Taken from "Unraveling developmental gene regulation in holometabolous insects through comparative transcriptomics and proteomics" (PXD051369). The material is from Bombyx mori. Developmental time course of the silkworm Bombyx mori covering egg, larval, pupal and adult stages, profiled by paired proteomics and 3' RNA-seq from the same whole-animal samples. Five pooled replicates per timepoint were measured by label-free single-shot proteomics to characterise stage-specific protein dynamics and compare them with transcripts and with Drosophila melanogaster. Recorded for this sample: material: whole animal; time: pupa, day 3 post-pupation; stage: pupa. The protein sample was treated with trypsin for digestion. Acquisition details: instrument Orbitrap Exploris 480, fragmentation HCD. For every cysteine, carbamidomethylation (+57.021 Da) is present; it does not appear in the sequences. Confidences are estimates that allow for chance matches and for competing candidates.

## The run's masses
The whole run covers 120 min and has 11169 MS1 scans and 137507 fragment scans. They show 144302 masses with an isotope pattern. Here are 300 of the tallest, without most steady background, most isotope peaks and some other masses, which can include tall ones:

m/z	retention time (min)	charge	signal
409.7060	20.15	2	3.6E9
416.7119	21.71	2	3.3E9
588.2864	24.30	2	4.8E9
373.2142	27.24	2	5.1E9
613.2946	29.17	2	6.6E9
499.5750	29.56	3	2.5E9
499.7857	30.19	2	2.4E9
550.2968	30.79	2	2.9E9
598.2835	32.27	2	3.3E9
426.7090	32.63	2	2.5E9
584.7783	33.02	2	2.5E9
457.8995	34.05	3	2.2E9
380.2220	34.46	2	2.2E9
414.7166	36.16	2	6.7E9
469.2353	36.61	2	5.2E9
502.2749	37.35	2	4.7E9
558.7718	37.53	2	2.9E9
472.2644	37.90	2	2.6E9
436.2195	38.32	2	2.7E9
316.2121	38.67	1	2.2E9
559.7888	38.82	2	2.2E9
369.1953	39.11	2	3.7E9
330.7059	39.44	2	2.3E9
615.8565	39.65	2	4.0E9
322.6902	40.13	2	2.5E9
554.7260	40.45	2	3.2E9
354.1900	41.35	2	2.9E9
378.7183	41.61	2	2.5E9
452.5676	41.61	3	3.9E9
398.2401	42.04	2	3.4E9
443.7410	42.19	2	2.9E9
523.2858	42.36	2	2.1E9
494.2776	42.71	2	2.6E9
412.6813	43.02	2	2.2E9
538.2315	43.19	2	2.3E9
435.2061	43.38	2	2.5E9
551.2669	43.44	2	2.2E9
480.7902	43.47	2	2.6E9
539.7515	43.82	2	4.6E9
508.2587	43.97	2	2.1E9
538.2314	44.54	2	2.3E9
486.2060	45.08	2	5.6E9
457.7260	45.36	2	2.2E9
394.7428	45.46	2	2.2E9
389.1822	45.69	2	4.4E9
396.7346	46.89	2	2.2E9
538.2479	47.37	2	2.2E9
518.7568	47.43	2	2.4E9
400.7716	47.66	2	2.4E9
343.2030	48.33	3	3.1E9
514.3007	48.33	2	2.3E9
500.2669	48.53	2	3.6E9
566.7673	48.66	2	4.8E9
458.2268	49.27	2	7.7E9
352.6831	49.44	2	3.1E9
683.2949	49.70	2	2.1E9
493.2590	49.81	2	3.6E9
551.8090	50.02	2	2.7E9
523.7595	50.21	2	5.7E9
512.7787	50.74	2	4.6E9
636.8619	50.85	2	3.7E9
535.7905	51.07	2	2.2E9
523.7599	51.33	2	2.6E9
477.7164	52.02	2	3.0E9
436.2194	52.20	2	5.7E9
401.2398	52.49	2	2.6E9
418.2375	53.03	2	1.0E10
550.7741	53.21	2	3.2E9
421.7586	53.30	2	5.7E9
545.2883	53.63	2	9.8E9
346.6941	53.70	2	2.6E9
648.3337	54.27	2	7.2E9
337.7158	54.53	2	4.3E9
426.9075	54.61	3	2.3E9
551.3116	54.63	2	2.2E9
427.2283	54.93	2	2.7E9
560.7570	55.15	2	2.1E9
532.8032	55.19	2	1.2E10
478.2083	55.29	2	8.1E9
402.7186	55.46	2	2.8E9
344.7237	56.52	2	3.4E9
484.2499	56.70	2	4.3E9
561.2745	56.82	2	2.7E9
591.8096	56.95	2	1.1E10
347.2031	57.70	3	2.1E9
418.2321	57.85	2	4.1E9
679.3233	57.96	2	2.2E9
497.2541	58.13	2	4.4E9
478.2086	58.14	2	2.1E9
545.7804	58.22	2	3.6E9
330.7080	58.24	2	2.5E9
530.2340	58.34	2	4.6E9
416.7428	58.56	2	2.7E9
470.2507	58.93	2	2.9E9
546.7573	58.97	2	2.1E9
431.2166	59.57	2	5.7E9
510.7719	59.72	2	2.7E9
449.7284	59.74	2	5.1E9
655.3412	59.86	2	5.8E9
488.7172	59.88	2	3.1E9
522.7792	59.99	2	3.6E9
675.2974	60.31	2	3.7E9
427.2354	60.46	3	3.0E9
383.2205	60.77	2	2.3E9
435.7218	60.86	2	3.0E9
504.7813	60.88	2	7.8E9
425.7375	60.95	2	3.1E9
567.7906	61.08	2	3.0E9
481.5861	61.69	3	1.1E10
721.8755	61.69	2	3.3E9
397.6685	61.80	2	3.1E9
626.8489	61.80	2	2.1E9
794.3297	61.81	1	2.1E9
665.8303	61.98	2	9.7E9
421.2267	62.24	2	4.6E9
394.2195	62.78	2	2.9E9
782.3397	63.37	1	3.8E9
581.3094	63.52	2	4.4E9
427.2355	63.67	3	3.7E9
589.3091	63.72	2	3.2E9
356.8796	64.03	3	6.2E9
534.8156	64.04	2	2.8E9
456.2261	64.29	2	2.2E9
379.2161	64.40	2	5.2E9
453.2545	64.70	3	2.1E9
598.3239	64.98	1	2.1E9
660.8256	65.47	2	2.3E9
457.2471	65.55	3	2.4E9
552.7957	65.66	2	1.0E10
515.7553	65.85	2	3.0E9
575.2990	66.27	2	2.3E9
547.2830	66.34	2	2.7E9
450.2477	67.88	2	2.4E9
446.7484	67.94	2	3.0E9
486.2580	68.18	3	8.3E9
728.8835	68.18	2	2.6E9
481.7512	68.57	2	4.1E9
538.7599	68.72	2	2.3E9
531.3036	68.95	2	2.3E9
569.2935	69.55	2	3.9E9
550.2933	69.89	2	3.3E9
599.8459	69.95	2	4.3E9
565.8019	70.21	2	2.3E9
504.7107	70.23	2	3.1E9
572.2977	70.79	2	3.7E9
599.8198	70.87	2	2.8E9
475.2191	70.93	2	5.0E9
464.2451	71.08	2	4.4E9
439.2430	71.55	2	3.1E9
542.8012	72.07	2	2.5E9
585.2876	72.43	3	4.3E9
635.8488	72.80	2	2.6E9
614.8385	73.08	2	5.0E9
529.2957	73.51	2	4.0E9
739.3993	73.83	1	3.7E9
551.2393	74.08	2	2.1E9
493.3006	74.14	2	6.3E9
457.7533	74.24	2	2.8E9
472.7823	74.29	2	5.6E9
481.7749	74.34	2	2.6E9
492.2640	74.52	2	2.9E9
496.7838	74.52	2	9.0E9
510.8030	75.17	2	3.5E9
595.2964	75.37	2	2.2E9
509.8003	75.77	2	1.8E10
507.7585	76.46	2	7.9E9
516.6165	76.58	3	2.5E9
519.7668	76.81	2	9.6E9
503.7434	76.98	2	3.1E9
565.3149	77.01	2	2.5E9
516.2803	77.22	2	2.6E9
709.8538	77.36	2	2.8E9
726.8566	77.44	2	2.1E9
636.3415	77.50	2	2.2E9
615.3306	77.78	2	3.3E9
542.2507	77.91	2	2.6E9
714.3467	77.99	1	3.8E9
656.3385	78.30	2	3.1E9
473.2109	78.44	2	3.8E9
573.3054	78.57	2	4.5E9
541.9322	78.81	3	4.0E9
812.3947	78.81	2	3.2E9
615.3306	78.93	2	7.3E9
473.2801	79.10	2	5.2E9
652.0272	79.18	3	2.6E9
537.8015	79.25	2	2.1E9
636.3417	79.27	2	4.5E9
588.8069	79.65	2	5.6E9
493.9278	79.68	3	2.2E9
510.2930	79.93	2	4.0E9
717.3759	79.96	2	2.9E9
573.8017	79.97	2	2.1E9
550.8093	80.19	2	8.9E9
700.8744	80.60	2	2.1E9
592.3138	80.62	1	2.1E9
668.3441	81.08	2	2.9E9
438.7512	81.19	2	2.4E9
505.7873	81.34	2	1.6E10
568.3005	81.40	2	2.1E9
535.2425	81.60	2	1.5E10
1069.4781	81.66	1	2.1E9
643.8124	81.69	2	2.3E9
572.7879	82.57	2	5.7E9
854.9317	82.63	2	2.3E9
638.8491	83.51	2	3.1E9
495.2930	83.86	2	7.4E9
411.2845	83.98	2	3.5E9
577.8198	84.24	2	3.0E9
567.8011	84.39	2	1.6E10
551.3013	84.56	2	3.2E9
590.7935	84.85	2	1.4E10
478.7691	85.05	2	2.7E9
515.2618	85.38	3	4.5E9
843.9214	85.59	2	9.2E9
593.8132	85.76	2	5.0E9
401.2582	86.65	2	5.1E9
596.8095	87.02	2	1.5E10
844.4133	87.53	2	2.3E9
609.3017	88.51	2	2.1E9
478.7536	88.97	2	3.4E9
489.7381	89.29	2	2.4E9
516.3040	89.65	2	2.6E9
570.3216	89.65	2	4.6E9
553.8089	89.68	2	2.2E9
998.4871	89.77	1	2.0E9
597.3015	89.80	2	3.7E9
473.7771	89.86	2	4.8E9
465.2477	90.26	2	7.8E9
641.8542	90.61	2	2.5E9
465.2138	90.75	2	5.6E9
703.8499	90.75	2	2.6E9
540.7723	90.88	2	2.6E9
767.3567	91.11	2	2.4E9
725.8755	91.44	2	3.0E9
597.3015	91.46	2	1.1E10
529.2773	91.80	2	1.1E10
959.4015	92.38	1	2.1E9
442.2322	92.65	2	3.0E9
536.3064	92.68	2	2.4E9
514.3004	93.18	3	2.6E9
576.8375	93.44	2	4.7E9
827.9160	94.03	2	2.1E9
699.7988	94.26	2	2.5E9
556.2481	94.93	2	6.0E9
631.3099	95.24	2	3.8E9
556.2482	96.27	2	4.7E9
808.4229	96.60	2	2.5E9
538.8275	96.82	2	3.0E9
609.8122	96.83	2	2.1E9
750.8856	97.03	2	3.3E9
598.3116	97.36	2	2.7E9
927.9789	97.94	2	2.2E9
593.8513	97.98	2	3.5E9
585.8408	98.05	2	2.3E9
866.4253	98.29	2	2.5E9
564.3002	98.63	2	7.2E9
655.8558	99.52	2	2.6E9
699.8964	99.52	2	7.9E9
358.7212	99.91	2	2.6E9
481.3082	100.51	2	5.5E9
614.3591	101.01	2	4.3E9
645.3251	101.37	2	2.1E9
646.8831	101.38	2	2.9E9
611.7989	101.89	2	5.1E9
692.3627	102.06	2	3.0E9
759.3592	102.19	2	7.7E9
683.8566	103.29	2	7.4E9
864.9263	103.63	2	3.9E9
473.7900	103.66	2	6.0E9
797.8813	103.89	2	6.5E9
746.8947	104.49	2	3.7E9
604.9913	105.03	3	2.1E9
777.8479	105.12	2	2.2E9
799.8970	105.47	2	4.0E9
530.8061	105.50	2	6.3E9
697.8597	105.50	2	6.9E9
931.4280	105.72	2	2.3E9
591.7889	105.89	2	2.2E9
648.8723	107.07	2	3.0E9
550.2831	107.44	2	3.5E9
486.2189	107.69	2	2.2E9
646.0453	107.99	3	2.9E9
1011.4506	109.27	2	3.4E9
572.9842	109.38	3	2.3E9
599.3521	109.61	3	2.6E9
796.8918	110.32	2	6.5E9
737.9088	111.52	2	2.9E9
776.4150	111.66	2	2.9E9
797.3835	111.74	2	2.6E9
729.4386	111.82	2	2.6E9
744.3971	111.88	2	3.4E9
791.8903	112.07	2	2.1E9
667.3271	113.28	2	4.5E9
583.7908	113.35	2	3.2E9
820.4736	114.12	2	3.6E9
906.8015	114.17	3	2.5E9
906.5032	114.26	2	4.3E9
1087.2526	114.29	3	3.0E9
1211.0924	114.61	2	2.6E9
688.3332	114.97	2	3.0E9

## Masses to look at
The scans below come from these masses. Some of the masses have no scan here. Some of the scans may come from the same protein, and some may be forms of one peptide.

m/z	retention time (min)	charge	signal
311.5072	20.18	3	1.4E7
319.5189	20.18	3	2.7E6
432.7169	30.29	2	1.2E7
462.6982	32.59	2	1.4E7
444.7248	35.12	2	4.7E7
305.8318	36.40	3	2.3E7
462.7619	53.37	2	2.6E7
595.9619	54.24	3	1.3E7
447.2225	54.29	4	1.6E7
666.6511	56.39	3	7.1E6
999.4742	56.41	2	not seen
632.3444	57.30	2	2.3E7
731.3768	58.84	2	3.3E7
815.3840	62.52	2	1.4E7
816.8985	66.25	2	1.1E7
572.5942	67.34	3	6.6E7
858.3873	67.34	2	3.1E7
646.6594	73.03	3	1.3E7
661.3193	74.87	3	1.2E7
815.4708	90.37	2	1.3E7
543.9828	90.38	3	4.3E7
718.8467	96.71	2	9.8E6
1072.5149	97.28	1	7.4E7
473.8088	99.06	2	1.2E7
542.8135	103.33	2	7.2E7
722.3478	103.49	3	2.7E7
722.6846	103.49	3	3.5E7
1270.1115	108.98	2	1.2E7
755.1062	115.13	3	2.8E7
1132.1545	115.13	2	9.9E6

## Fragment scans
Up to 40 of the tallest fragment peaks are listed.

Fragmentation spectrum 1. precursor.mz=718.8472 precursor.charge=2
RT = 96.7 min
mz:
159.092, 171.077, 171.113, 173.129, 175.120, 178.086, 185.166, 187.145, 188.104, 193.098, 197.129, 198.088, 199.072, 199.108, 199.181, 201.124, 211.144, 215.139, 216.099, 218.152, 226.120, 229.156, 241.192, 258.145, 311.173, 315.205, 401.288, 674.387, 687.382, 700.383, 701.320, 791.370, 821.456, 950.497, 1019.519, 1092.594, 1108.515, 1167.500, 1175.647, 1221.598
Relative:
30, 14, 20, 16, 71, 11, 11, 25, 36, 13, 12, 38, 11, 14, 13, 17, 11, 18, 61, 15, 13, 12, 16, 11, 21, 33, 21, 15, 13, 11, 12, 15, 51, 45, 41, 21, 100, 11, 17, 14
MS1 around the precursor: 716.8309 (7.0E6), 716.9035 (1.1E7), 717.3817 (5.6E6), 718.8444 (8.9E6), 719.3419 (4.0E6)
Interpretation: no confident match

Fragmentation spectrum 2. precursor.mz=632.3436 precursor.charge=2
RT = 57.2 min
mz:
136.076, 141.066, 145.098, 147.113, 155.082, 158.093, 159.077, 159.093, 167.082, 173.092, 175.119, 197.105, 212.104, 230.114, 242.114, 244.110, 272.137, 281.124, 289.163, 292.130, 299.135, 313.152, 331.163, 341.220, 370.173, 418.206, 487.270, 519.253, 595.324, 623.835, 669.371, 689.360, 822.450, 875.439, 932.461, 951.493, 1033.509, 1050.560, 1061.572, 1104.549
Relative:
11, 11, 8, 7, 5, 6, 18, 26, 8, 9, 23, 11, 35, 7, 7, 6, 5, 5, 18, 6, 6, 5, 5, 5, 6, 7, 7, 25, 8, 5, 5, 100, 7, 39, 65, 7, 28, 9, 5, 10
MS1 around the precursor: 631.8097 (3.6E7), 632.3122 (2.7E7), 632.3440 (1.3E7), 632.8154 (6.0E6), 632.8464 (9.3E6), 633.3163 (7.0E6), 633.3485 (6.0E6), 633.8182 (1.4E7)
Interpretation: GRVENILSGYR
Conf.: almost certain
Protein: Mannosyltransferase (A0A8R1WHX9)
Matched peaks: y1 = 175.119; y5 = 595.324; y7 = 822.450; y8 = 951.493; y9 = 1050.560; b6 = 669.371; y1-NH3 = 158.093; y5-H2O^2 = 289.163; b2-NH3 = 197.105; parent-NH3^2 = 623.835; imm(Y) = 136.076
Likely also present: ASATGWGLTENR/2 at m/z 631.81, with b2 = 159.077; b3 = 230.114; b4 = 331.163; y3 = 418.206; y4 = 519.253; y6 = 689.360; y7 = 875.439; y8 = 932.461; y9 = 1033.509; y10 = 1104.549

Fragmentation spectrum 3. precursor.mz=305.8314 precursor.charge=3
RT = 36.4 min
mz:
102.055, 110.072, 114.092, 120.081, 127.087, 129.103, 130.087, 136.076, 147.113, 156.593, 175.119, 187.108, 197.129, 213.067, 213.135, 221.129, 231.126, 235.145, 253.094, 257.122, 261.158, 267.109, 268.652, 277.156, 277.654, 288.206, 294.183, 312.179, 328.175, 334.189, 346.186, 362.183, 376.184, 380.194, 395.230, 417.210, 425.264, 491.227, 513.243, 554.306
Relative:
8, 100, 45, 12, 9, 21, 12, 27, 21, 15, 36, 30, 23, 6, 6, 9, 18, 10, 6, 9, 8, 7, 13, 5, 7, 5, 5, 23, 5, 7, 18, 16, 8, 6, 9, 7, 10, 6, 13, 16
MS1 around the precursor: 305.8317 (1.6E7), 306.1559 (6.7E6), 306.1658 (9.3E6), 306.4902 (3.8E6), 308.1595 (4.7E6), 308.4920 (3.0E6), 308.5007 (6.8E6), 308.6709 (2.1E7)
Interpretation: [Gln->pyro-Glu]-QLHELHR
Conf.: almost certain
Protein: Splicing factor proline-and glutamine-rich (SFPQ, Q0ZAL3)
Matched peaks: y1 = 175.119; y2 = 312.179; y2^2 = 156.593; y3 = 425.264; y3^2 = 213.135; y4 = 554.306; y4^2 = 277.654; y5^2 = 346.186; y5^3 = 231.126; b3 = 362.183; b4 = 491.227; y4-H2O^2 = 268.652; a2 = 197.129; a3 = 334.189; int. HE = 267.109; int. LHE = 380.194; imm(E) = 102.055; imm(H) = 110.072

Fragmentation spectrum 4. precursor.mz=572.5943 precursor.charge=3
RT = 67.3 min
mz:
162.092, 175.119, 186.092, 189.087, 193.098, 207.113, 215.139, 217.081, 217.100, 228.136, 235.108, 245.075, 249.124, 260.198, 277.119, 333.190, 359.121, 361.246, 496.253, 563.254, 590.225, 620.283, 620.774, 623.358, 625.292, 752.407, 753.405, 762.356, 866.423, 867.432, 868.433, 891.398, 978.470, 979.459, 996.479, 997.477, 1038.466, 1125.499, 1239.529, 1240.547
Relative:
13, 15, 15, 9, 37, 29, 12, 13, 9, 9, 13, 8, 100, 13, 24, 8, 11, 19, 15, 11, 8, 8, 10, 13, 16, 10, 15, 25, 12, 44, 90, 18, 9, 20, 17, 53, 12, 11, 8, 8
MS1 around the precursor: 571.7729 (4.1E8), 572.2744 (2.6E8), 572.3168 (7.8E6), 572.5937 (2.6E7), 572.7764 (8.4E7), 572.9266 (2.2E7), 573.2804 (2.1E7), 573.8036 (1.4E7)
Interpretation: FSELNSFEHEYGTR
Conf.: almost certain
Protein: Splicing factor proline-and glutamine-rich (SFPQ, Q0ZAL3)
Matched peaks: y1 = 175.119; y3 = 333.190; y4 = 496.253; y5 = 625.292; y6 = 762.356; y7 = 891.398; y8 = 1038.466; y9 = 1125.499; y9^2 = 563.254; b2 = 235.108; b2-H2O = 217.100; a2 = 207.113

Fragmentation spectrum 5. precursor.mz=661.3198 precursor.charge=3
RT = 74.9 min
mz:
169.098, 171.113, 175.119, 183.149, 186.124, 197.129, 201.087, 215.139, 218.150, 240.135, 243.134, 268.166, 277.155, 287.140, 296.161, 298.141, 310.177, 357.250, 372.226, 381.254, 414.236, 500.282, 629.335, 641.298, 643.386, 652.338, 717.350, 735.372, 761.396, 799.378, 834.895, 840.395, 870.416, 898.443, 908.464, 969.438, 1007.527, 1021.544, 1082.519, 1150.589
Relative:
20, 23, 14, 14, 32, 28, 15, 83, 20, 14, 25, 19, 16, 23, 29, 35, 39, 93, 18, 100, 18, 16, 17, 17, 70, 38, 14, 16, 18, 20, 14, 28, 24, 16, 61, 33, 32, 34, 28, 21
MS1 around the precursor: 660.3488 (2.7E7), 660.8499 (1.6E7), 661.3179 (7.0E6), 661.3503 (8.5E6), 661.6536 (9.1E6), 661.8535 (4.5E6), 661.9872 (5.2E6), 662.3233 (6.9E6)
Interpretation: ELAAEEEKLEAQMEYAK
Conf.: almost certain
Protein: Splicing factor proline-and glutamine-rich (SFPQ, Q0ZAL3)
Matched peaks: y2 = 218.150; y5 = 641.298; y7 = 840.395; y8 = 969.438; y9 = 1082.519; y13^2 = 799.378; y14^2 = 834.895; y15^2 = 870.416; b2 = 243.134; b3-H2O = 296.161; a2 = 215.139

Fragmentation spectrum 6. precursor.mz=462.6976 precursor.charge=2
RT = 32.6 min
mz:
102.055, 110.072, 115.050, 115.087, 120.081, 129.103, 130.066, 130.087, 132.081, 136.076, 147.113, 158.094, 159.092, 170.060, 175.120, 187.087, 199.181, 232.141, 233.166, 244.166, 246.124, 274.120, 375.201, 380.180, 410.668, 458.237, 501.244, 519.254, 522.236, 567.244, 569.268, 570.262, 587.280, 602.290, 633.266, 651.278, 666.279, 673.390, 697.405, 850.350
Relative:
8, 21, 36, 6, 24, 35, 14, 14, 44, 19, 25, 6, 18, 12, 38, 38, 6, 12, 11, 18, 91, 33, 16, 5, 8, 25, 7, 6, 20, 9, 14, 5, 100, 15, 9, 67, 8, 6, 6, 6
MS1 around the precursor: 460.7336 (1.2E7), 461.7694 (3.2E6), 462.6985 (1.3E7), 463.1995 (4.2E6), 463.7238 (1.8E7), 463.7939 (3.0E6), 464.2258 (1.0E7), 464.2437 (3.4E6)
Interpretation: SWEM[Oxidation]AER
Conf.: almost certain
Protein: Splicing factor proline-and glutamine-rich (SFPQ, Q0ZAL3)
Matched peaks: y1 = 175.120; y3 = 375.201; y4 = 522.236; y5 = 651.278; b2 = 274.120; y1-NH3 = 158.094; y4-CH4SO = 458.237; y5-CH4SO = 587.280; y5-H2O = 633.266; y6-NH3^2 = 410.668; a2 = 246.124; imm(E) = 102.055; imm(W) = 159.092

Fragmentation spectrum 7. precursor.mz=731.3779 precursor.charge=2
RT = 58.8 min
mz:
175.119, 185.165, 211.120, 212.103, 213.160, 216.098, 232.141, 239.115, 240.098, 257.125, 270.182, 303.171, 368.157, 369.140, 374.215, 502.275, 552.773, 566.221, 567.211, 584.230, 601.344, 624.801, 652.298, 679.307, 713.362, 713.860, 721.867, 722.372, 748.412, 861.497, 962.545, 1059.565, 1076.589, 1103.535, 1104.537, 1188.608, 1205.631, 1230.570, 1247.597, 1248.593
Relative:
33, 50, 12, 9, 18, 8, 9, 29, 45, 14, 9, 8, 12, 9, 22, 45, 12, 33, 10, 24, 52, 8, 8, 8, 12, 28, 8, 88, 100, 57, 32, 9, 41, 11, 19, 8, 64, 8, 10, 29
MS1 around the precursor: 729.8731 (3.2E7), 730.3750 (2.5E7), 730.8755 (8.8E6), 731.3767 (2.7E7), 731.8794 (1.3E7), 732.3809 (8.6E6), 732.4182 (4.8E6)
Interpretation: QQENTLFVQAQR
Conf.: almost certain
Protein: Splicing factor proline-and glutamine-rich (SFPQ, Q0ZAL3)
Matched peaks: y1 = 175.119; y3 = 374.215; y4 = 502.275; y5 = 601.344; y6 = 748.412; y7 = 861.497; y8 = 962.545; y9 = 1076.589; y10 = 1205.631; b2 = 257.125; y9-NH3 = 1059.565; y10-NH3 = 1188.608; b2-H2O = 239.115; b2-NH3 = 240.098; b3-H2O = 368.157; b3-NH3 = 369.140; b5-NH3 = 584.230; parent-H2O^2 = 722.372; int. NT = 216.098

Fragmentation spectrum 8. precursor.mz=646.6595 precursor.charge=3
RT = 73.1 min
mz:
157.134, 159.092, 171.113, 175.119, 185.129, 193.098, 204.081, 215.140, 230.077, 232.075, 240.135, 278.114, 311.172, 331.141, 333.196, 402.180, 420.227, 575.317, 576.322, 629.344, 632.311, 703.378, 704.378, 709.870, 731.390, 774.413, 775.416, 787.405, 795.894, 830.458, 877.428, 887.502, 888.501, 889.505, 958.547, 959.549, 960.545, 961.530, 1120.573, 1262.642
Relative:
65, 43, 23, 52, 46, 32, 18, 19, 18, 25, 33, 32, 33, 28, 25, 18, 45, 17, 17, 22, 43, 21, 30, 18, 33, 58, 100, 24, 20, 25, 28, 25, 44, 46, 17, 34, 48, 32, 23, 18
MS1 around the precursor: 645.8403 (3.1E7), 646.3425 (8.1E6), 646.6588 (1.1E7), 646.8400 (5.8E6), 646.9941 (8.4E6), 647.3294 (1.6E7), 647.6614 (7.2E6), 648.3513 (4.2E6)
Interpretation: unidentified

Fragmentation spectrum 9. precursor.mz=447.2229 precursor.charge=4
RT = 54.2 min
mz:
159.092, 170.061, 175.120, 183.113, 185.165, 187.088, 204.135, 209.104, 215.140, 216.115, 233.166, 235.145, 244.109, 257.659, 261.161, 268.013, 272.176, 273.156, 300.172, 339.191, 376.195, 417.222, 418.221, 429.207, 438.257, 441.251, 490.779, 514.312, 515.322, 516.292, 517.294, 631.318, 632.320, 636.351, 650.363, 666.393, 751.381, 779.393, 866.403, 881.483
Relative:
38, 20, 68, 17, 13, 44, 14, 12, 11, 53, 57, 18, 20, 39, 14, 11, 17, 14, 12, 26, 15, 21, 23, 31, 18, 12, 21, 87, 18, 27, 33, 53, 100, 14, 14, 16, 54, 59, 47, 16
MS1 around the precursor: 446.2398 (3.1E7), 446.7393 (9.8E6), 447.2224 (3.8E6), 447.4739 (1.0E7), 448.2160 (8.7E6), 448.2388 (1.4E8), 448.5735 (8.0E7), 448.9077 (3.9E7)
Interpretation: GWDGPRPLDDYPNKR
Conf.: highly likely
Protein: Splicing factor proline-and glutamine-rich (SFPQ, Q0ZAL3)
Matched peaks: y1 = 175.120; y4 = 514.312; y4^2 = 257.659; y5^2 = 339.191; b2 = 244.109; a2 = 216.115; imm(W) = 159.092

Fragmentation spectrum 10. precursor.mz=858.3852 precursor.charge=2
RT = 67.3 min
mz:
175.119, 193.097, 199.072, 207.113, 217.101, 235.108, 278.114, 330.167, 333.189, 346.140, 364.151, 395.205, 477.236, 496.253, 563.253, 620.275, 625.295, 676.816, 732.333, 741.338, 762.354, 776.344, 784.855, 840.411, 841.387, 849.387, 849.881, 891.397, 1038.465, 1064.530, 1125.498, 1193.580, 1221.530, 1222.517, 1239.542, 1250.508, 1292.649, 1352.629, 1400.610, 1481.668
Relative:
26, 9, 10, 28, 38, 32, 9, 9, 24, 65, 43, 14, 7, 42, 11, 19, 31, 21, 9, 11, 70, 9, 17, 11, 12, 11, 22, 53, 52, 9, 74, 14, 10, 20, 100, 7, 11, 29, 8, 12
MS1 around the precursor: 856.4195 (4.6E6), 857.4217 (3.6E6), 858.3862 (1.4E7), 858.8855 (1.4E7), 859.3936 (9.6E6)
The same neutral mass as scan 4, at another charge and at about the same time. Recurring here: scan 4's y3, y4, y5, y6, y7, y8, y9 and y9^2.
Interpretation: FSELNSFEHEYGTR
Conf.: almost certain
Protein: Splicing factor proline-and glutamine-rich (SFPQ, Q0ZAL3)
Matched peaks: y1 = 175.119; y3 = 333.189; y4 = 496.253; y5 = 625.295; y6 = 762.354; y7 = 891.397; y8 = 1038.465; y9 = 1125.498; y9^2 = 563.253; y10 = 1239.542; y10^2 = 620.275; y11 = 1352.629; y11^2 = 676.816; y12 = 1481.668; y12^2 = 741.338; y13^2 = 784.855; b2 = 235.108; b3 = 364.151; b4 = 477.236; y10-H2O = 1221.530; y10-NH3 = 1222.517; y12-H2O^2 = 732.333; y13-NH3^2 = 776.344; b2-H2O = 217.101; b3-H2O = 346.140; a2 = 207.113; parent-H2O^2 = 849.387; parent-NH3^2 = 849.881; int. SEL = 330.167

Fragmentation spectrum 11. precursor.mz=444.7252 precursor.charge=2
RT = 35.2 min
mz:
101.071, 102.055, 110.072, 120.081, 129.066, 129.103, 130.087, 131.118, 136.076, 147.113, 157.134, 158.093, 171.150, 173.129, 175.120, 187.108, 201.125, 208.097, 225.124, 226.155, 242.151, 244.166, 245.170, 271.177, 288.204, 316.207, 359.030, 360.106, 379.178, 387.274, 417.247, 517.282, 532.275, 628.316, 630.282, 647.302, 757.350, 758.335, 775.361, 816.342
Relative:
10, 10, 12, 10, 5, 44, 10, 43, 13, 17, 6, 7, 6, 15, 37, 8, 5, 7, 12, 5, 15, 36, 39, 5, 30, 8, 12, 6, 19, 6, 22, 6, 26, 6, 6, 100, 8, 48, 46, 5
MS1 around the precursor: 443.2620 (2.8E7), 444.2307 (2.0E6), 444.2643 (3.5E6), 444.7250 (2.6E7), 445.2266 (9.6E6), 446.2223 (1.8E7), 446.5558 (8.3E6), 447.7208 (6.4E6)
Interpretation: LQDDELR
Conf.: almost certain
Protein: Splicing factor proline-and glutamine-rich (SFPQ, Q0ZAL3)
Matched peaks: y1 = 175.120; y2 = 288.204; y3 = 417.247; y4 = 532.275; y5 = 647.302; y6 = 775.361; b2 = 242.151; y1-NH3 = 158.093; y2-NH3 = 271.177; y6-H2O = 757.350; y6-NH3 = 758.335; y6-H2O^2 = 379.178; b2-NH3 = 225.124; int. DDE = 360.106; imm(Q) = 101.071; imm(E) = 102.055

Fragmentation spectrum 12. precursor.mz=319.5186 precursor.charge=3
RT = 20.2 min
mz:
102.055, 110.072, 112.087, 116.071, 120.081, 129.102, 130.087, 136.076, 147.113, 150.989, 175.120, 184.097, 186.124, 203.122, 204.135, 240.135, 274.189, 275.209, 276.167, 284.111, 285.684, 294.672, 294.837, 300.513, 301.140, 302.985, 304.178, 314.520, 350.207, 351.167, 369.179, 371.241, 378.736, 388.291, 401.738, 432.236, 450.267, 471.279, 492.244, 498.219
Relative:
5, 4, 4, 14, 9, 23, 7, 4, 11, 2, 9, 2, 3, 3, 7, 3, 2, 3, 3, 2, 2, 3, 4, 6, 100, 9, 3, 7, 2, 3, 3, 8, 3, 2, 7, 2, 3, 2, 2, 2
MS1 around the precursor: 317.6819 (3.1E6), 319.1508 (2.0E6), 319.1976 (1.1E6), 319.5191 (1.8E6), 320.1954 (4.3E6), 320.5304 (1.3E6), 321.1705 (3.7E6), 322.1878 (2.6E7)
Interpretation: [Gln->pyro-Glu]-QKEEALKK
Conf.: highly likely
Protein: Splicing factor proline-and glutamine-rich (SFPQ, Q0ZAL3)
Matched peaks: y1 = 147.113; y2 = 275.209; y3 = 388.291; b2 = 240.135; b3 = 369.179; b4 = 498.219; y1-H2O = 129.102; y1-NH3 = 130.087; y5-H2O^2 = 285.684; y6-H2O^2 = 350.207; b3-H2O = 351.167; imm(E) = 102.055

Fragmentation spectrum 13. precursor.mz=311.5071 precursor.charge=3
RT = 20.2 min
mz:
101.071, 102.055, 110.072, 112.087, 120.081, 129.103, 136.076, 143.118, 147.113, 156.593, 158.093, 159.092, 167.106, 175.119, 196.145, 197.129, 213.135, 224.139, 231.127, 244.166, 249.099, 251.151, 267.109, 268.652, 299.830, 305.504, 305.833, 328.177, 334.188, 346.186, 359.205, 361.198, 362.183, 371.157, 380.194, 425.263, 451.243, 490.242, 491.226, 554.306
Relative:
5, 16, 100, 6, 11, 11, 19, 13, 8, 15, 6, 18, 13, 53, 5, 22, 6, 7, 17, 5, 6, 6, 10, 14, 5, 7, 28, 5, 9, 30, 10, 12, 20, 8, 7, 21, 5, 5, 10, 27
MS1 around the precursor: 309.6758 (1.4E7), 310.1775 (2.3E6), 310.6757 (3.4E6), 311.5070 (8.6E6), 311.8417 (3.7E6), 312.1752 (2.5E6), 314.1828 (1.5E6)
Compared with scan 3, the neutral mass is about 17.03 Da heavier. Shared peaks include scan 3's y1, y2^2, y3, y3^2, y4, y5^2 and y5^3.
Interpretation: QLHELHR
Conf.: almost certain
Protein: Splicing factor proline-and glutamine-rich (SFPQ, Q0ZAL3)
Matched peaks: y1 = 175.119; y2^2 = 156.593; y3 = 425.263; y3^2 = 213.135; y4 = 554.306; y5^2 = 346.186; y5^3 = 231.127; y1-NH3 = 158.093; y4-H2O^2 = 268.652; b2-H2O = 224.139; b3-H2O = 361.198; b3-NH3 = 362.183; b4-H2O = 490.242; b4-NH3 = 491.226; a1 = 101.071; parent-H2O^3 = 305.504; parent-NH3^3 = 305.833; int. HE-H2O = 249.099; int. LH = 251.151; int. HE = 267.109; int. LHE = 380.194; imm(E) = 102.055; imm(H) = 110.072; imm(R-NH3) = 112.087

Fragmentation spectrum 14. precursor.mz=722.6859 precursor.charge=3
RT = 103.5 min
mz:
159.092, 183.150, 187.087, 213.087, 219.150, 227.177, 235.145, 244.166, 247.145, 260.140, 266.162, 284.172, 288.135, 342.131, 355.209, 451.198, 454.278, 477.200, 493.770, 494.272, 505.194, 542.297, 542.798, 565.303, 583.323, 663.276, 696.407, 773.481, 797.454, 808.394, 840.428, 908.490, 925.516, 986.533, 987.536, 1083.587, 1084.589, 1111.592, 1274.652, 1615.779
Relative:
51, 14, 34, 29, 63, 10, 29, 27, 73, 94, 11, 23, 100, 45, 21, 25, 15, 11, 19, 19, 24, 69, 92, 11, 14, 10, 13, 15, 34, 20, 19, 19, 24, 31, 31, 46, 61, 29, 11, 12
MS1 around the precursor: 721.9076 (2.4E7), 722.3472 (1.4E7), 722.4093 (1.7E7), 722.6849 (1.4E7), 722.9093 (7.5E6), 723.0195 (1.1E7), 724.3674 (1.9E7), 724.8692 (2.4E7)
Interpretation: TWYVPDEYWQTLEVAHK with an M+1 precursor
Conf.: almost certain
Protein: Mannosyltransferase (A0A8R1WHX9)
Matched peaks: y2 = 284.172; y3 = 355.209; y4 = 454.278; y5 = 583.323; y6 = 696.407; y7 = 797.454; y8 = 925.516; y9 = 1111.592; y10 = 1274.652; y13 = 1615.779; y13^2 = 808.394; b2 = 288.135; b3 = 451.198; y2-H2O = 266.162; y8-NH3 = 908.490; a2 = 260.140; int. PDE = 342.131; int. PDEY = 505.194; imm(W) = 159.092

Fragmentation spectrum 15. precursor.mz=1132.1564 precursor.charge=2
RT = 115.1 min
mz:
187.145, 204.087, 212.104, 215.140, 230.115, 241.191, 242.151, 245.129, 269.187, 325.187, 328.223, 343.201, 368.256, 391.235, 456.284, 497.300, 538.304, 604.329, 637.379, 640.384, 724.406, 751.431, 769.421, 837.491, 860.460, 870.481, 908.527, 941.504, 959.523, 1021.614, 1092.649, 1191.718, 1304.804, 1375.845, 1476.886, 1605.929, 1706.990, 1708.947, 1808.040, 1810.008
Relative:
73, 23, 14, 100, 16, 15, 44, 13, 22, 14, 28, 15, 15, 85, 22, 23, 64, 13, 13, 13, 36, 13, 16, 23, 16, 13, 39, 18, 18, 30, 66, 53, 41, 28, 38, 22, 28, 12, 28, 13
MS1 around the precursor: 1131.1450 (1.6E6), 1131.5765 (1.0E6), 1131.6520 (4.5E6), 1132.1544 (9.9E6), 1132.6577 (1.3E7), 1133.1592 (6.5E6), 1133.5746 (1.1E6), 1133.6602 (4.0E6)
Interpretation: TLLQTTETALVAIALSVFPFK
Conf.: almost certain
Protein: Mannosyltransferase (A0A8R1WHX9)
Matched peaks: y3 = 391.235; y4 = 538.304; y5 = 637.379; y6 = 724.406; y7 = 837.491; y8 = 908.527; y9 = 1021.614; y10 = 1092.649; y11 = 1191.718; y12 = 1304.804; y13 = 1375.845; y14 = 1476.886; y15 = 1605.929; y16 = 1706.990; y17 = 1808.040; b2 = 215.140; b3 = 328.223; b4 = 456.284; b9-H2O = 941.504; a2 = 187.145; int. QT-H2O = 212.104; int. QT = 230.115; int. LQ = 242.151; int. FP = 245.129; int. LQT-H2O = 325.187; int. LQT = 343.201

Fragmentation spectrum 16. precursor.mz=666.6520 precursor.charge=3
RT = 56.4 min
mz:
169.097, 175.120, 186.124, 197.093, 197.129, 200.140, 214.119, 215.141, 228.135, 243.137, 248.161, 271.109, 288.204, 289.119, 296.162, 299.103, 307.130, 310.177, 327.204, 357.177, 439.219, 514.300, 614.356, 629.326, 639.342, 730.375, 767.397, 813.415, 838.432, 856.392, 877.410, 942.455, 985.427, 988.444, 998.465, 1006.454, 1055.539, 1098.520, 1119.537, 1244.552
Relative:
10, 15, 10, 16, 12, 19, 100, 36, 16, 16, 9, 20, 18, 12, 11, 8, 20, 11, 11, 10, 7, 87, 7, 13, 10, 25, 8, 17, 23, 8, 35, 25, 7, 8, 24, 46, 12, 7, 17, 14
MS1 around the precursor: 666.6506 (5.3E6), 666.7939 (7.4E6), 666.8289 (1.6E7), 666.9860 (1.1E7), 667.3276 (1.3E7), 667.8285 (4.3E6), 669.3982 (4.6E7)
Compared with scan 5, this peptide measures about 16.00 Da heavier. The peaks in common include that scan's b2. Shifted by that mass: scan 5's y7 to 856.392, y8 to 985.427, y9 to 1098.520.
Interpretation: ELAAEEEKLEAQM[Oxidation]EYAK
Conf.: highly likely
Protein: Splicing factor proline-and glutamine-rich (SFPQ, Q0ZAL3)
Matched peaks: y7 = 856.392; y8 = 985.427; y9 = 1098.520; b2 = 243.137; y2-H2O = 200.140; b3-H2O = 296.162; a2 = 215.141
Likely also present: VNIEM[Oxidation]TDPEIR/2 at m/z 666.83, with y1 = 175.120; b2 = 214.119; y2 = 288.204; b3 = 327.204; y4 = 514.300; y5 = 629.326; y6 = 730.375; y7 = 877.410; y8 = 1006.454; y9 = 1119.537

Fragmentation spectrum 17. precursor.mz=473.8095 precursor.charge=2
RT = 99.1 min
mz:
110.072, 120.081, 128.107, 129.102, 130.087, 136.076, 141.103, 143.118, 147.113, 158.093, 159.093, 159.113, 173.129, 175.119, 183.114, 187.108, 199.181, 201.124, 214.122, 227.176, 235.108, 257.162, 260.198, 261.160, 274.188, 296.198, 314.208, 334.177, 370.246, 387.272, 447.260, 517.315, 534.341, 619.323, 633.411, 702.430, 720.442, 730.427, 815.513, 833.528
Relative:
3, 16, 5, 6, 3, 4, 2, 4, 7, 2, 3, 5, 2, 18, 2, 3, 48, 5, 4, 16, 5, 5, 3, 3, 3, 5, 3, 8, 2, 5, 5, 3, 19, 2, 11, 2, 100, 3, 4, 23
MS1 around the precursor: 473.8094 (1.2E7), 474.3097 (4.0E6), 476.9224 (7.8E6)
Interpretation: ILSVFLVR
Conf.: almost certain
Protein: Mannosyltransferase (A0A8R1WHX9)
Matched peaks: y1 = 175.119; y2 = 274.188; y3 = 387.272; y4 = 534.341; y5 = 633.411; y6 = 720.442; y7 = 833.528; b2 = 227.176; b3 = 314.208; y1-NH3 = 158.093; y2-NH3 = 257.162; y3-NH3 = 370.246; y4-NH3 = 517.315; y6-H2O = 702.430; y7-H2O = 815.513; b3-H2O = 296.198; a2 = 199.181; int. SV-CO = 159.113; int. LS-CO = 173.129; int. LS-H2O = 183.114; int. SV = 187.108; int. LS = 201.124; int. FL = 261.160; int. SVF = 334.177; int. LSVF = 447.260; imm(F) = 120.081

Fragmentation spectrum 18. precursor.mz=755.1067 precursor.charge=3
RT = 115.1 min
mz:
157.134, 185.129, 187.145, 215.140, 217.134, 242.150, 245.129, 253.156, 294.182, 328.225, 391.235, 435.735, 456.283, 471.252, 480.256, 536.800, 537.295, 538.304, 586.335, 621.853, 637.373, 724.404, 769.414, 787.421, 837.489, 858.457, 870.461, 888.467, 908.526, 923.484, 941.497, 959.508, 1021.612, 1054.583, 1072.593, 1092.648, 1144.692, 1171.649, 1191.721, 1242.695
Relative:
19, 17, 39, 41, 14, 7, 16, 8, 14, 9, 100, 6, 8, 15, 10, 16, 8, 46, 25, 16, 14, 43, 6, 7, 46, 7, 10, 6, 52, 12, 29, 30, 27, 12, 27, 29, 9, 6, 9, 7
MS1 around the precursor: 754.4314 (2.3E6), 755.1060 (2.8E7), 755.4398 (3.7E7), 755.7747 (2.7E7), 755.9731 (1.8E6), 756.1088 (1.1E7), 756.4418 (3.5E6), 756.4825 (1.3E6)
The same neutral mass as scan 15, at another charge and at about the same time. The peaks in common include that scan's y4, y5, y6, y7, y8, y9, y10 and y11.
Interpretation: TLLQTTETALVAIALSVFPFK
Conf.: almost certain
Protein: Mannosyltransferase (A0A8R1WHX9)
Matched peaks: y2 = 294.182; y3 = 391.235; y4 = 538.304; y5 = 637.373; y6 = 724.404; y7 = 837.489; y8 = 908.526; y9 = 1021.612; y10 = 1092.648; y11 = 1191.721; b2 = 215.140; b3 = 328.225; b4 = 456.283; b7 = 787.421; b8 = 888.467; b9 = 959.508; b10 = 1072.593; b12 = 1242.695; b7-H2O = 769.414; b8-H2O = 870.461; b9-H2O = 941.497; b10-H2O = 1054.583; a2 = 187.145; int. AL-CO = 157.134; int. AL = 185.129; int. FP-CO = 217.134; int. LQ = 242.150; int. FP = 245.129

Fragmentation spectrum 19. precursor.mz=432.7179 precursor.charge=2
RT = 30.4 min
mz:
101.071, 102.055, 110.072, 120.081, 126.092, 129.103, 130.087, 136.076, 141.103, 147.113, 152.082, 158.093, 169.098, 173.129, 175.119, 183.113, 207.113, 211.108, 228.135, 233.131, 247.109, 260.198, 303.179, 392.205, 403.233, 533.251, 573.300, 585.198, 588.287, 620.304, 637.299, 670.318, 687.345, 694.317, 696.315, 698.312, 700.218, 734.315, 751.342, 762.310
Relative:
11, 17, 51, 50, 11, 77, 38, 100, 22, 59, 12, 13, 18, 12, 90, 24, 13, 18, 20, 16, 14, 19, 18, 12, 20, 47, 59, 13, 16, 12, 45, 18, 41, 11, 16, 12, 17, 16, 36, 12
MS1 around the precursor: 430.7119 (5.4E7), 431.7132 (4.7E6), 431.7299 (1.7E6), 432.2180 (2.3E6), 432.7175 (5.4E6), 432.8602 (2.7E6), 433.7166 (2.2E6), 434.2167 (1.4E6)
Interpretation: LNSM[Oxidation]LDR
Conf.: almost certain
Protein: Splicing factor proline-and glutamine-rich (SFPQ, Q0ZAL3)
Matched peaks: y1 = 175.119; y3 = 403.233; y5 = 637.299; y6 = 751.342; b2 = 228.135; y1-NH3 = 158.093; y5-CH4SO = 573.300; y6-CH4SO = 687.345; y6-NH3 = 734.315; b2-NH3 = 211.108

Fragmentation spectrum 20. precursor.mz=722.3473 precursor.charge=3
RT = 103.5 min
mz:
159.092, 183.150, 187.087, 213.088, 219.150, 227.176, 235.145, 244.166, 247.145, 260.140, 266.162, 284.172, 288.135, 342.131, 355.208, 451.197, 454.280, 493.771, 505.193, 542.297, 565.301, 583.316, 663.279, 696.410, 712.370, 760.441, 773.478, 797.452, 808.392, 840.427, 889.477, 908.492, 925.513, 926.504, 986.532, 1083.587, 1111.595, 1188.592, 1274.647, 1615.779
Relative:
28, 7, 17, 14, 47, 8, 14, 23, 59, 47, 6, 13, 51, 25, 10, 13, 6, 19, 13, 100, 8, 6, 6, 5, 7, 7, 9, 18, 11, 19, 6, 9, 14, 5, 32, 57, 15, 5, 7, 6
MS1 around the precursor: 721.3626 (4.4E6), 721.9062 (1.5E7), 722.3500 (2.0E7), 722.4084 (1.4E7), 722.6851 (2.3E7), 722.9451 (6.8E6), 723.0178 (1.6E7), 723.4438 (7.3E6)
Interpretation: TWYVPDEYWQTLEVAHK
Conf.: almost certain
Protein: Mannosyltransferase (A0A8R1WHX9)
Matched peaks: y2 = 284.172; y3 = 355.208; y4 = 454.280; y5 = 583.316; y6 = 696.410; y7 = 797.452; y8 = 925.513; y9 = 1111.595; y10 = 1274.647; y13 = 1615.779; y13^2 = 808.392; b2 = 288.135; b3 = 451.197; y2-H2O = 266.162; y8-NH3 = 908.492; a2 = 260.140; int. PDE = 342.131; int. PDEY = 505.193; imm(W) = 159.092
Likely also present: VFLPPELQFQPK/2 at m/z 721.91, with y2 = 244.166; b2 = 247.145; y6 = 760.441; y7 = 889.477; y8 = 986.532; y9 = 1083.587

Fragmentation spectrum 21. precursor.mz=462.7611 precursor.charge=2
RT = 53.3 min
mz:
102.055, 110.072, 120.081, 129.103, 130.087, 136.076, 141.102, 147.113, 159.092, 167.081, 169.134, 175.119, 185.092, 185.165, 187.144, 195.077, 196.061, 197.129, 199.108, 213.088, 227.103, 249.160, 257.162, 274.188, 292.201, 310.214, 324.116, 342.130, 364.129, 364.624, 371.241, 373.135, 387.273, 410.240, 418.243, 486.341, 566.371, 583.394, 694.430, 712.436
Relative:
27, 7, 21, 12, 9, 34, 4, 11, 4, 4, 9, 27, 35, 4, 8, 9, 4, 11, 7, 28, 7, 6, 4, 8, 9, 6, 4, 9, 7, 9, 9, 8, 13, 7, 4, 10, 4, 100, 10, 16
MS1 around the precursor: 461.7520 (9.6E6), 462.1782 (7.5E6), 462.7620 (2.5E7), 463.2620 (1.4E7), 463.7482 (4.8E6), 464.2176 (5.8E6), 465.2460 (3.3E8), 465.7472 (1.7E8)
Interpretation: DPEPVIVR
Conf.: almost certain
Protein: trypsin (A0A8R2AHY0)
Matched peaks: y1 = 175.119; y2 = 274.188; y3 = 387.273; y4 = 486.341; y5 = 583.394; y5^2 = 292.201; y6 = 712.436; b2 = 213.088; b3 = 342.130; y2-NH3 = 257.162; y5-NH3 = 566.371; y6-H2O = 694.430; b2-H2O = 195.077; b3-H2O = 324.116; a2 = 185.092; int. PV-CO = 169.134; int. PV = 197.129; int. PE-CO = 199.108; int. PE = 227.103; int. PVI = 310.214; imm(E) = 102.055

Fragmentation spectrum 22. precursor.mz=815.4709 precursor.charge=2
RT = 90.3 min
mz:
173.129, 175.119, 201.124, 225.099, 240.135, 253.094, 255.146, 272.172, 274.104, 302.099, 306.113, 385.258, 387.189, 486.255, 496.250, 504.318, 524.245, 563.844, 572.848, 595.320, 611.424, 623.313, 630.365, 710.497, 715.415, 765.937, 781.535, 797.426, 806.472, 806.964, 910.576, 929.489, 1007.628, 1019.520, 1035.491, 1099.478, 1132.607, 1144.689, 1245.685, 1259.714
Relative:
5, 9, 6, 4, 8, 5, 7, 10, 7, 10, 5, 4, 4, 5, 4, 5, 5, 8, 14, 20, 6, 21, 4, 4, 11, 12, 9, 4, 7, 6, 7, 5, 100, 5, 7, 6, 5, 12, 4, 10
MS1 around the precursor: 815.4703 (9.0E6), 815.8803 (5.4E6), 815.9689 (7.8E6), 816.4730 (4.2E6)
Interpretation: VTGLDHPEAVILLPR
Conf.: almost certain
Protein: Mannosyltransferase (A0A8R1WHX9)
Matched peaks: y1 = 175.119; y2 = 272.172; y3 = 385.258; y5 = 611.424; y6 = 710.497; y7 = 781.535; y8 = 910.576; y9 = 1007.628; y9^2 = 504.318; y10 = 1144.689; y10^2 = 572.848; y11 = 1259.714; y11^2 = 630.365; y13^2 = 715.415; y14^2 = 765.937; b2 = 201.124; b5 = 486.255; b6 = 623.313; b10 = 1019.520; b11 = 1132.607; b12 = 1245.685; y2-NH3 = 255.146; y10-H2O^2 = 563.844; b3-H2O = 240.135; a2 = 173.129; a6 = 595.320; parent-H2O^2 = 806.472; parent-NH3^2 = 806.964; int. DH-CO = 225.099; int. DH = 253.094; int. TGLD = 387.189

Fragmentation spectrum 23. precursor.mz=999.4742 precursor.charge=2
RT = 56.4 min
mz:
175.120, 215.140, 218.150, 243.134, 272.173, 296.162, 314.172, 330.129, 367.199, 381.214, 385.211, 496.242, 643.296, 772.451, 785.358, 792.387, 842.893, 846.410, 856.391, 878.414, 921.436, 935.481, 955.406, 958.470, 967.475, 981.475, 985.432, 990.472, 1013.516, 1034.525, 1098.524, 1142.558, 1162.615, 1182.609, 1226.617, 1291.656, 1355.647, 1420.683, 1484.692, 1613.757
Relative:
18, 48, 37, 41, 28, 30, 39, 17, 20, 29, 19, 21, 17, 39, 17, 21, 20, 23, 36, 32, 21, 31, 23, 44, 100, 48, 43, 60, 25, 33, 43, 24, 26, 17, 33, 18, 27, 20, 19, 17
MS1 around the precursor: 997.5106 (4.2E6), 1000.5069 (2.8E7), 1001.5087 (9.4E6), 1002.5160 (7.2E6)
Same neutral mass as scan 16, in a different charge state and at about the same time. The peaks in common include scan 16's b2, y7, y8 and y9.
Interpretation: ELAAEEEKLEAQM[Oxidation]EYAK
Conf.: almost certain
Protein: Splicing factor proline-and glutamine-rich (SFPQ, Q0ZAL3)
Matched peaks: y2 = 218.150; y3 = 381.214; y6 = 785.358; y7 = 856.391; y8 = 985.432; y9 = 1098.524; y10 = 1226.617; y11 = 1355.647; y12 = 1484.692; y13 = 1613.757; y14^2 = 842.893; y15^2 = 878.414; b2 = 243.134; b3 = 314.172; b4 = 385.211; b6 = 643.296; b9 = 1013.516; b10 = 1142.558; y7-CH4SO = 792.387; y8-CH4SO = 921.436; y9-CH4SO = 1034.525; y10-CH4SO = 1162.615; y11-CH4SO = 1291.656; y15-CH4SO^2 = 846.410; b3-H2O = 296.162; b4-H2O = 367.199; b5-H2O = 496.242; a2 = 215.140; parent-CH4SO^2 = 967.475; parent-H2O^2 = 990.472; int. AEE = 330.129

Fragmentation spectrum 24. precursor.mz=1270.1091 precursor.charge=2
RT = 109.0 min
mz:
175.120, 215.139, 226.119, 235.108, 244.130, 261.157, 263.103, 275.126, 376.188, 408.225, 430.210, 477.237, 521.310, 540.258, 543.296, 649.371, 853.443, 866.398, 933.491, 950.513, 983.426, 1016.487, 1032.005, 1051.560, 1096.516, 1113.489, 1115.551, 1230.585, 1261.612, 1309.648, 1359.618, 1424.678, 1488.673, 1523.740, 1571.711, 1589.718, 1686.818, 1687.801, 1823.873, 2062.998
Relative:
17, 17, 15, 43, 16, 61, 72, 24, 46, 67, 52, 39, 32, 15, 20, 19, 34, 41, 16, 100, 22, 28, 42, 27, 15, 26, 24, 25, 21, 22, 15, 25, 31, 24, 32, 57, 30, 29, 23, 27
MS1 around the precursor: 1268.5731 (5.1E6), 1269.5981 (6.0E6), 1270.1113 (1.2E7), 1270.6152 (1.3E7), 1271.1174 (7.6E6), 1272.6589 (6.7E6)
Interpretation: DFLTPAAHYVDEETPGFQIFNK
Conf.: more likely than not
Matched peaks: y2 = 261.157; y3 = 408.225; y4 = 521.310; y5 = 649.371; y8 = 950.513; y9 = 1051.560; y11 = 1309.648; y12 = 1424.678; y13 = 1523.740; y14 = 1686.818; y15 = 1823.873; y18 = 2062.998; y18^2 = 1032.005; b2 = 263.103; b3 = 376.188; b4 = 477.237; b9 = 1016.487; b10 = 1115.551; b11 = 1230.585; b12 = 1359.618; b13 = 1488.673; b14 = 1589.718; y2-NH3 = 244.130; y8-NH3 = 933.491; b14-H2O = 1571.711; a2 = 235.108; parent-NH3^2 = 1261.612; int. LT = 215.139; int. PGFQ = 430.210; int. PAAHY = 540.258; int. PGFQI = 543.296

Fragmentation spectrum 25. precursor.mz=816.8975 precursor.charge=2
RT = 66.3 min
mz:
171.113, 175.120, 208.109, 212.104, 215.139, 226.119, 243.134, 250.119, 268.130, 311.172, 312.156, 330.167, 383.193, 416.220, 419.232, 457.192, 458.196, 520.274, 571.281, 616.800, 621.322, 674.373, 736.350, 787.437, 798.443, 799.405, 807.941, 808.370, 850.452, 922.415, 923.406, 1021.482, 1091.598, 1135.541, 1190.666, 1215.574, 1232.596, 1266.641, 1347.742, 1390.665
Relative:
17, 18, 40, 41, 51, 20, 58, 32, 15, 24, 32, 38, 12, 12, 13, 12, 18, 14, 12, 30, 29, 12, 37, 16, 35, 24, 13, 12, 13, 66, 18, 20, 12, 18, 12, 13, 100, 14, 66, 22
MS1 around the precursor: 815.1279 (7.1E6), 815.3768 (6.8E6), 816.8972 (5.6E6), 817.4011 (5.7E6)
Interpretation: LESAPNVWDTTGNTK
Conf.: almost certain
Protein: trypsin (A0A8R2AHY0)
Matched peaks: y5 = 520.274; y6 = 621.322; y7 = 736.350; y10 = 1135.541; y11 = 1232.596; y11^2 = 616.800; y13 = 1390.665; b2 = 243.134; b3 = 330.167; y11-NH3 = 1215.574; b3-H2O = 312.156; b4-H2O = 383.193; a2 = 215.139; int. PN = 212.104; int. PNV = 311.172

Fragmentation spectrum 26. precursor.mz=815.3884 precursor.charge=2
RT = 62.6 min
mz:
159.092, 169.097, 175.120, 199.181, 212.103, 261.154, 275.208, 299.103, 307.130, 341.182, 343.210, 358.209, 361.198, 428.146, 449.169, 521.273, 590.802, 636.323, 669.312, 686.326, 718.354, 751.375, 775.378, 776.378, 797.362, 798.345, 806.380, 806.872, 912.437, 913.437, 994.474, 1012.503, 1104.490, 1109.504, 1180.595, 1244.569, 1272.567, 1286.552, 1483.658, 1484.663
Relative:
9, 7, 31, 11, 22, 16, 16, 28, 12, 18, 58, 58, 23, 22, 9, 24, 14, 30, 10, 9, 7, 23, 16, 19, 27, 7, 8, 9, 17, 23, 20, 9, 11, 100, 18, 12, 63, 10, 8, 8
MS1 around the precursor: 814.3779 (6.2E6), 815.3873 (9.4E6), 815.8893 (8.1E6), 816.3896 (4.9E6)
Interpretation: GWDGPRPLDDYPNK
Conf.: almost certain
Protein: Splicing factor proline-and glutamine-rich (SFPQ, Q0ZAL3)
Matched peaks: y2 = 261.154; y3 = 358.209; y4 = 521.273; y11^2 = 636.323; b6 = 669.312; b9 = 994.474; b10 = 1109.504; b11 = 1272.567; b13 = 1483.658; y3-NH3 = 341.182; a11 = 1244.569; parent-H2O^2 = 806.380; parent-NH3^2 = 806.872; int. PN = 212.103; imm(W) = 159.092; b13 M+1 = 1484.663

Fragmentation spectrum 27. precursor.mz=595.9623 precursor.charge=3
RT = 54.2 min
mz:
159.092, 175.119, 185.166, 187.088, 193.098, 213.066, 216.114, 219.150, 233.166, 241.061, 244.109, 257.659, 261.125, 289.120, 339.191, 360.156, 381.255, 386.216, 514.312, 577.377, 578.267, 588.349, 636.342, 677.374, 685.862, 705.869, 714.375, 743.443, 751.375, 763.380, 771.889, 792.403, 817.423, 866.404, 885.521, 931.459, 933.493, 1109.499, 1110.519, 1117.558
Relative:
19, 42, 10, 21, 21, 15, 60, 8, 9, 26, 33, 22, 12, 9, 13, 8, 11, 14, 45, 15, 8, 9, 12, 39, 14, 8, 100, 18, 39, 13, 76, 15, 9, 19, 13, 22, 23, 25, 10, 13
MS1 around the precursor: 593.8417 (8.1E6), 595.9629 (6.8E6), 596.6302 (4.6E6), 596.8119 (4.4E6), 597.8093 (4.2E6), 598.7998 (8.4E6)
Same neutral mass as scan 9, in a different charge state and at about the same time. Shared peaks include that scan's b2, y1, y4, y4^2 and y5^2.
Interpretation: GWDGPRPLDDYPNKR
Conf.: almost certain
Protein: Splicing factor proline-and glutamine-rich (SFPQ, Q0ZAL3)
Matched peaks: y1 = 175.119; y4 = 514.312; y4^2 = 257.659; y5 = 677.374; y5^2 = 339.191; y6 = 792.403; y9 = 1117.558; y11^2 = 685.862; y12^2 = 714.375; y13^2 = 771.889; b2 = 244.109; b10 = 1109.499; y12-NH3^2 = 705.869; y13-NH3^2 = 763.380; a2 = 216.114; int. YP = 261.125; imm(W) = 159.092

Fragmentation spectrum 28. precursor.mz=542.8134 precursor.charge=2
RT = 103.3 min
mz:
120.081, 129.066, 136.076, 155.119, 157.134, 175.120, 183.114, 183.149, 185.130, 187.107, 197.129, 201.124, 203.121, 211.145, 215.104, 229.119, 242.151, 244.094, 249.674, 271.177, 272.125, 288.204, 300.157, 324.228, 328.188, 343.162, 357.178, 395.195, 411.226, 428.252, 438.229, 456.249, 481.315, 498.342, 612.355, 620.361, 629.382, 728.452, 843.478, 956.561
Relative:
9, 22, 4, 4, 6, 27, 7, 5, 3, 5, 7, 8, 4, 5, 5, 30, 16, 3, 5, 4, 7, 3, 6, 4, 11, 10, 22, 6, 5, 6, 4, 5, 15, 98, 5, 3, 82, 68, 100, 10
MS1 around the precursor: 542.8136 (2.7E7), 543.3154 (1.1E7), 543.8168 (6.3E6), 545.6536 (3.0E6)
Interpretation: GALDVMPLLR
Conf.: almost certain
Protein: Mannosyltransferase (A0A8R1WHX9)
Matched peaks: y1 = 175.120; y2 = 288.204; y4 = 498.342; y5 = 629.382; y6 = 728.452; y7 = 843.478; y8 = 956.561; b2 = 129.066; b3 = 242.151; b4 = 357.178; b5 = 456.249; y2-NH3 = 271.177; y4-NH3 = 481.315; y5-NH3 = 612.355; a5 = 428.252; int. AL-CO = 157.134; int. PL-CO = 183.149; int. AL = 185.130; int. DV-CO = 187.107; int. LD-CO = 201.124; int. PL = 211.145; int. DV = 215.104; int. LD = 229.119; int. ALD = 300.157; int. PLL = 324.228; int. LDV = 328.188

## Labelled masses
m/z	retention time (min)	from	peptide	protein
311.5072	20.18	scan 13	QLHELHR	SFPQ
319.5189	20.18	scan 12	[Gln->pyro-Glu]-QKEEALKK	SFPQ
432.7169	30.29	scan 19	LNSM[Oxidation]LDR	SFPQ
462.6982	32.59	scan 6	SWEM[Oxidation]AER	SFPQ
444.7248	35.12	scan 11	LQDDELR	SFPQ
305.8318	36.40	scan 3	[Gln->pyro-Glu]-QLHELHR	SFPQ
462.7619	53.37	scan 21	DPEPVIVR	trypsin (A0A8R2AHY0)
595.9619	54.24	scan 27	GWDGPRPLDDYPNKR	SFPQ
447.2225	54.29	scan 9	GWDGPRPLDDYPNKR	SFPQ
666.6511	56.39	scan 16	ELAAEEEKLEAQM[Oxidation]EYAK	SFPQ
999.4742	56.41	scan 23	ELAAEEEKLEAQM[Oxidation]EYAK	SFPQ
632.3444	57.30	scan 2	GRVENILSGYR	Mannosyltransferase (A0A8R1WHX9)
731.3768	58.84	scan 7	QQENTLFVQAQR	SFPQ
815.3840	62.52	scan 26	GWDGPRPLDDYPNK	SFPQ
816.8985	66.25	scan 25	LESAPNVWDTTGNTK	trypsin (A0A8R2AHY0)
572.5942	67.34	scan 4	FSELNSFEHEYGTR	SFPQ
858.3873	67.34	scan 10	FSELNSFEHEYGTR	SFPQ
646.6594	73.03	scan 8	unknown	-
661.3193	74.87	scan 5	ELAAEEEKLEAQMEYAK	SFPQ
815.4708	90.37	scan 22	VTGLDHPEAVILLPR	Mannosyltransferase (A0A8R1WHX9)
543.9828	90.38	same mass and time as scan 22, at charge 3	VTGLDHPEAVILLPR	Mannosyltransferase (A0A8R1WHX9)
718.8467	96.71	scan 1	unknown	-
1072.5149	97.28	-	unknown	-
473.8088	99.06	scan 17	ILSVFLVR	Mannosyltransferase (A0A8R1WHX9)
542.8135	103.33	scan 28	GALDVMPLLR	Mannosyltransferase (A0A8R1WHX9)
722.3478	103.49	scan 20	TWYVPDEYWQTLEVAHK	Mannosyltransferase (A0A8R1WHX9)
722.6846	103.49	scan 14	TWYVPDEYWQTLEVAHK with an M+1 precursor	Mannosyltransferase (A0A8R1WHX9)
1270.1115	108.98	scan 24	DFLTPAAHYVDEETPGFQIFNK (uncertain)	-
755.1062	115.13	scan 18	TLLQTTETALVAIALSVFPFK	Mannosyltransferase (A0A8R1WHX9)
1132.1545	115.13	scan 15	TLLQTTETALVAIALSVFPFK	Mannosyltransferase (A0A8R1WHX9)

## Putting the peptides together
- Scans 2, 14, 15, 17, 18, 20, 22 and 28: 6 peptides of Mannosyltransferase (A0A8R1WHX9). These scans cover residues 21-45, 79-93, 134-154, 369-378 and 459-469 of its 506 residues.
- Scans 3, 4, 5, 6, 7, 9, 10, 11, 12, 13, 16, 19, 23, 26 and 27: 10 peptides of Splicing factor proline-and glutamine-rich (SFPQ, Q0ZAL3). These scans cover residues 458-471, 474-505, 530-536, 562-568, 571-589 and 624-638 of its 641 residues.
- Scans 21 and 25: 2 peptides of trypsin (A0A8R2AHY0). These scans cover residues 88-102 and 201-208 of its 401 residues.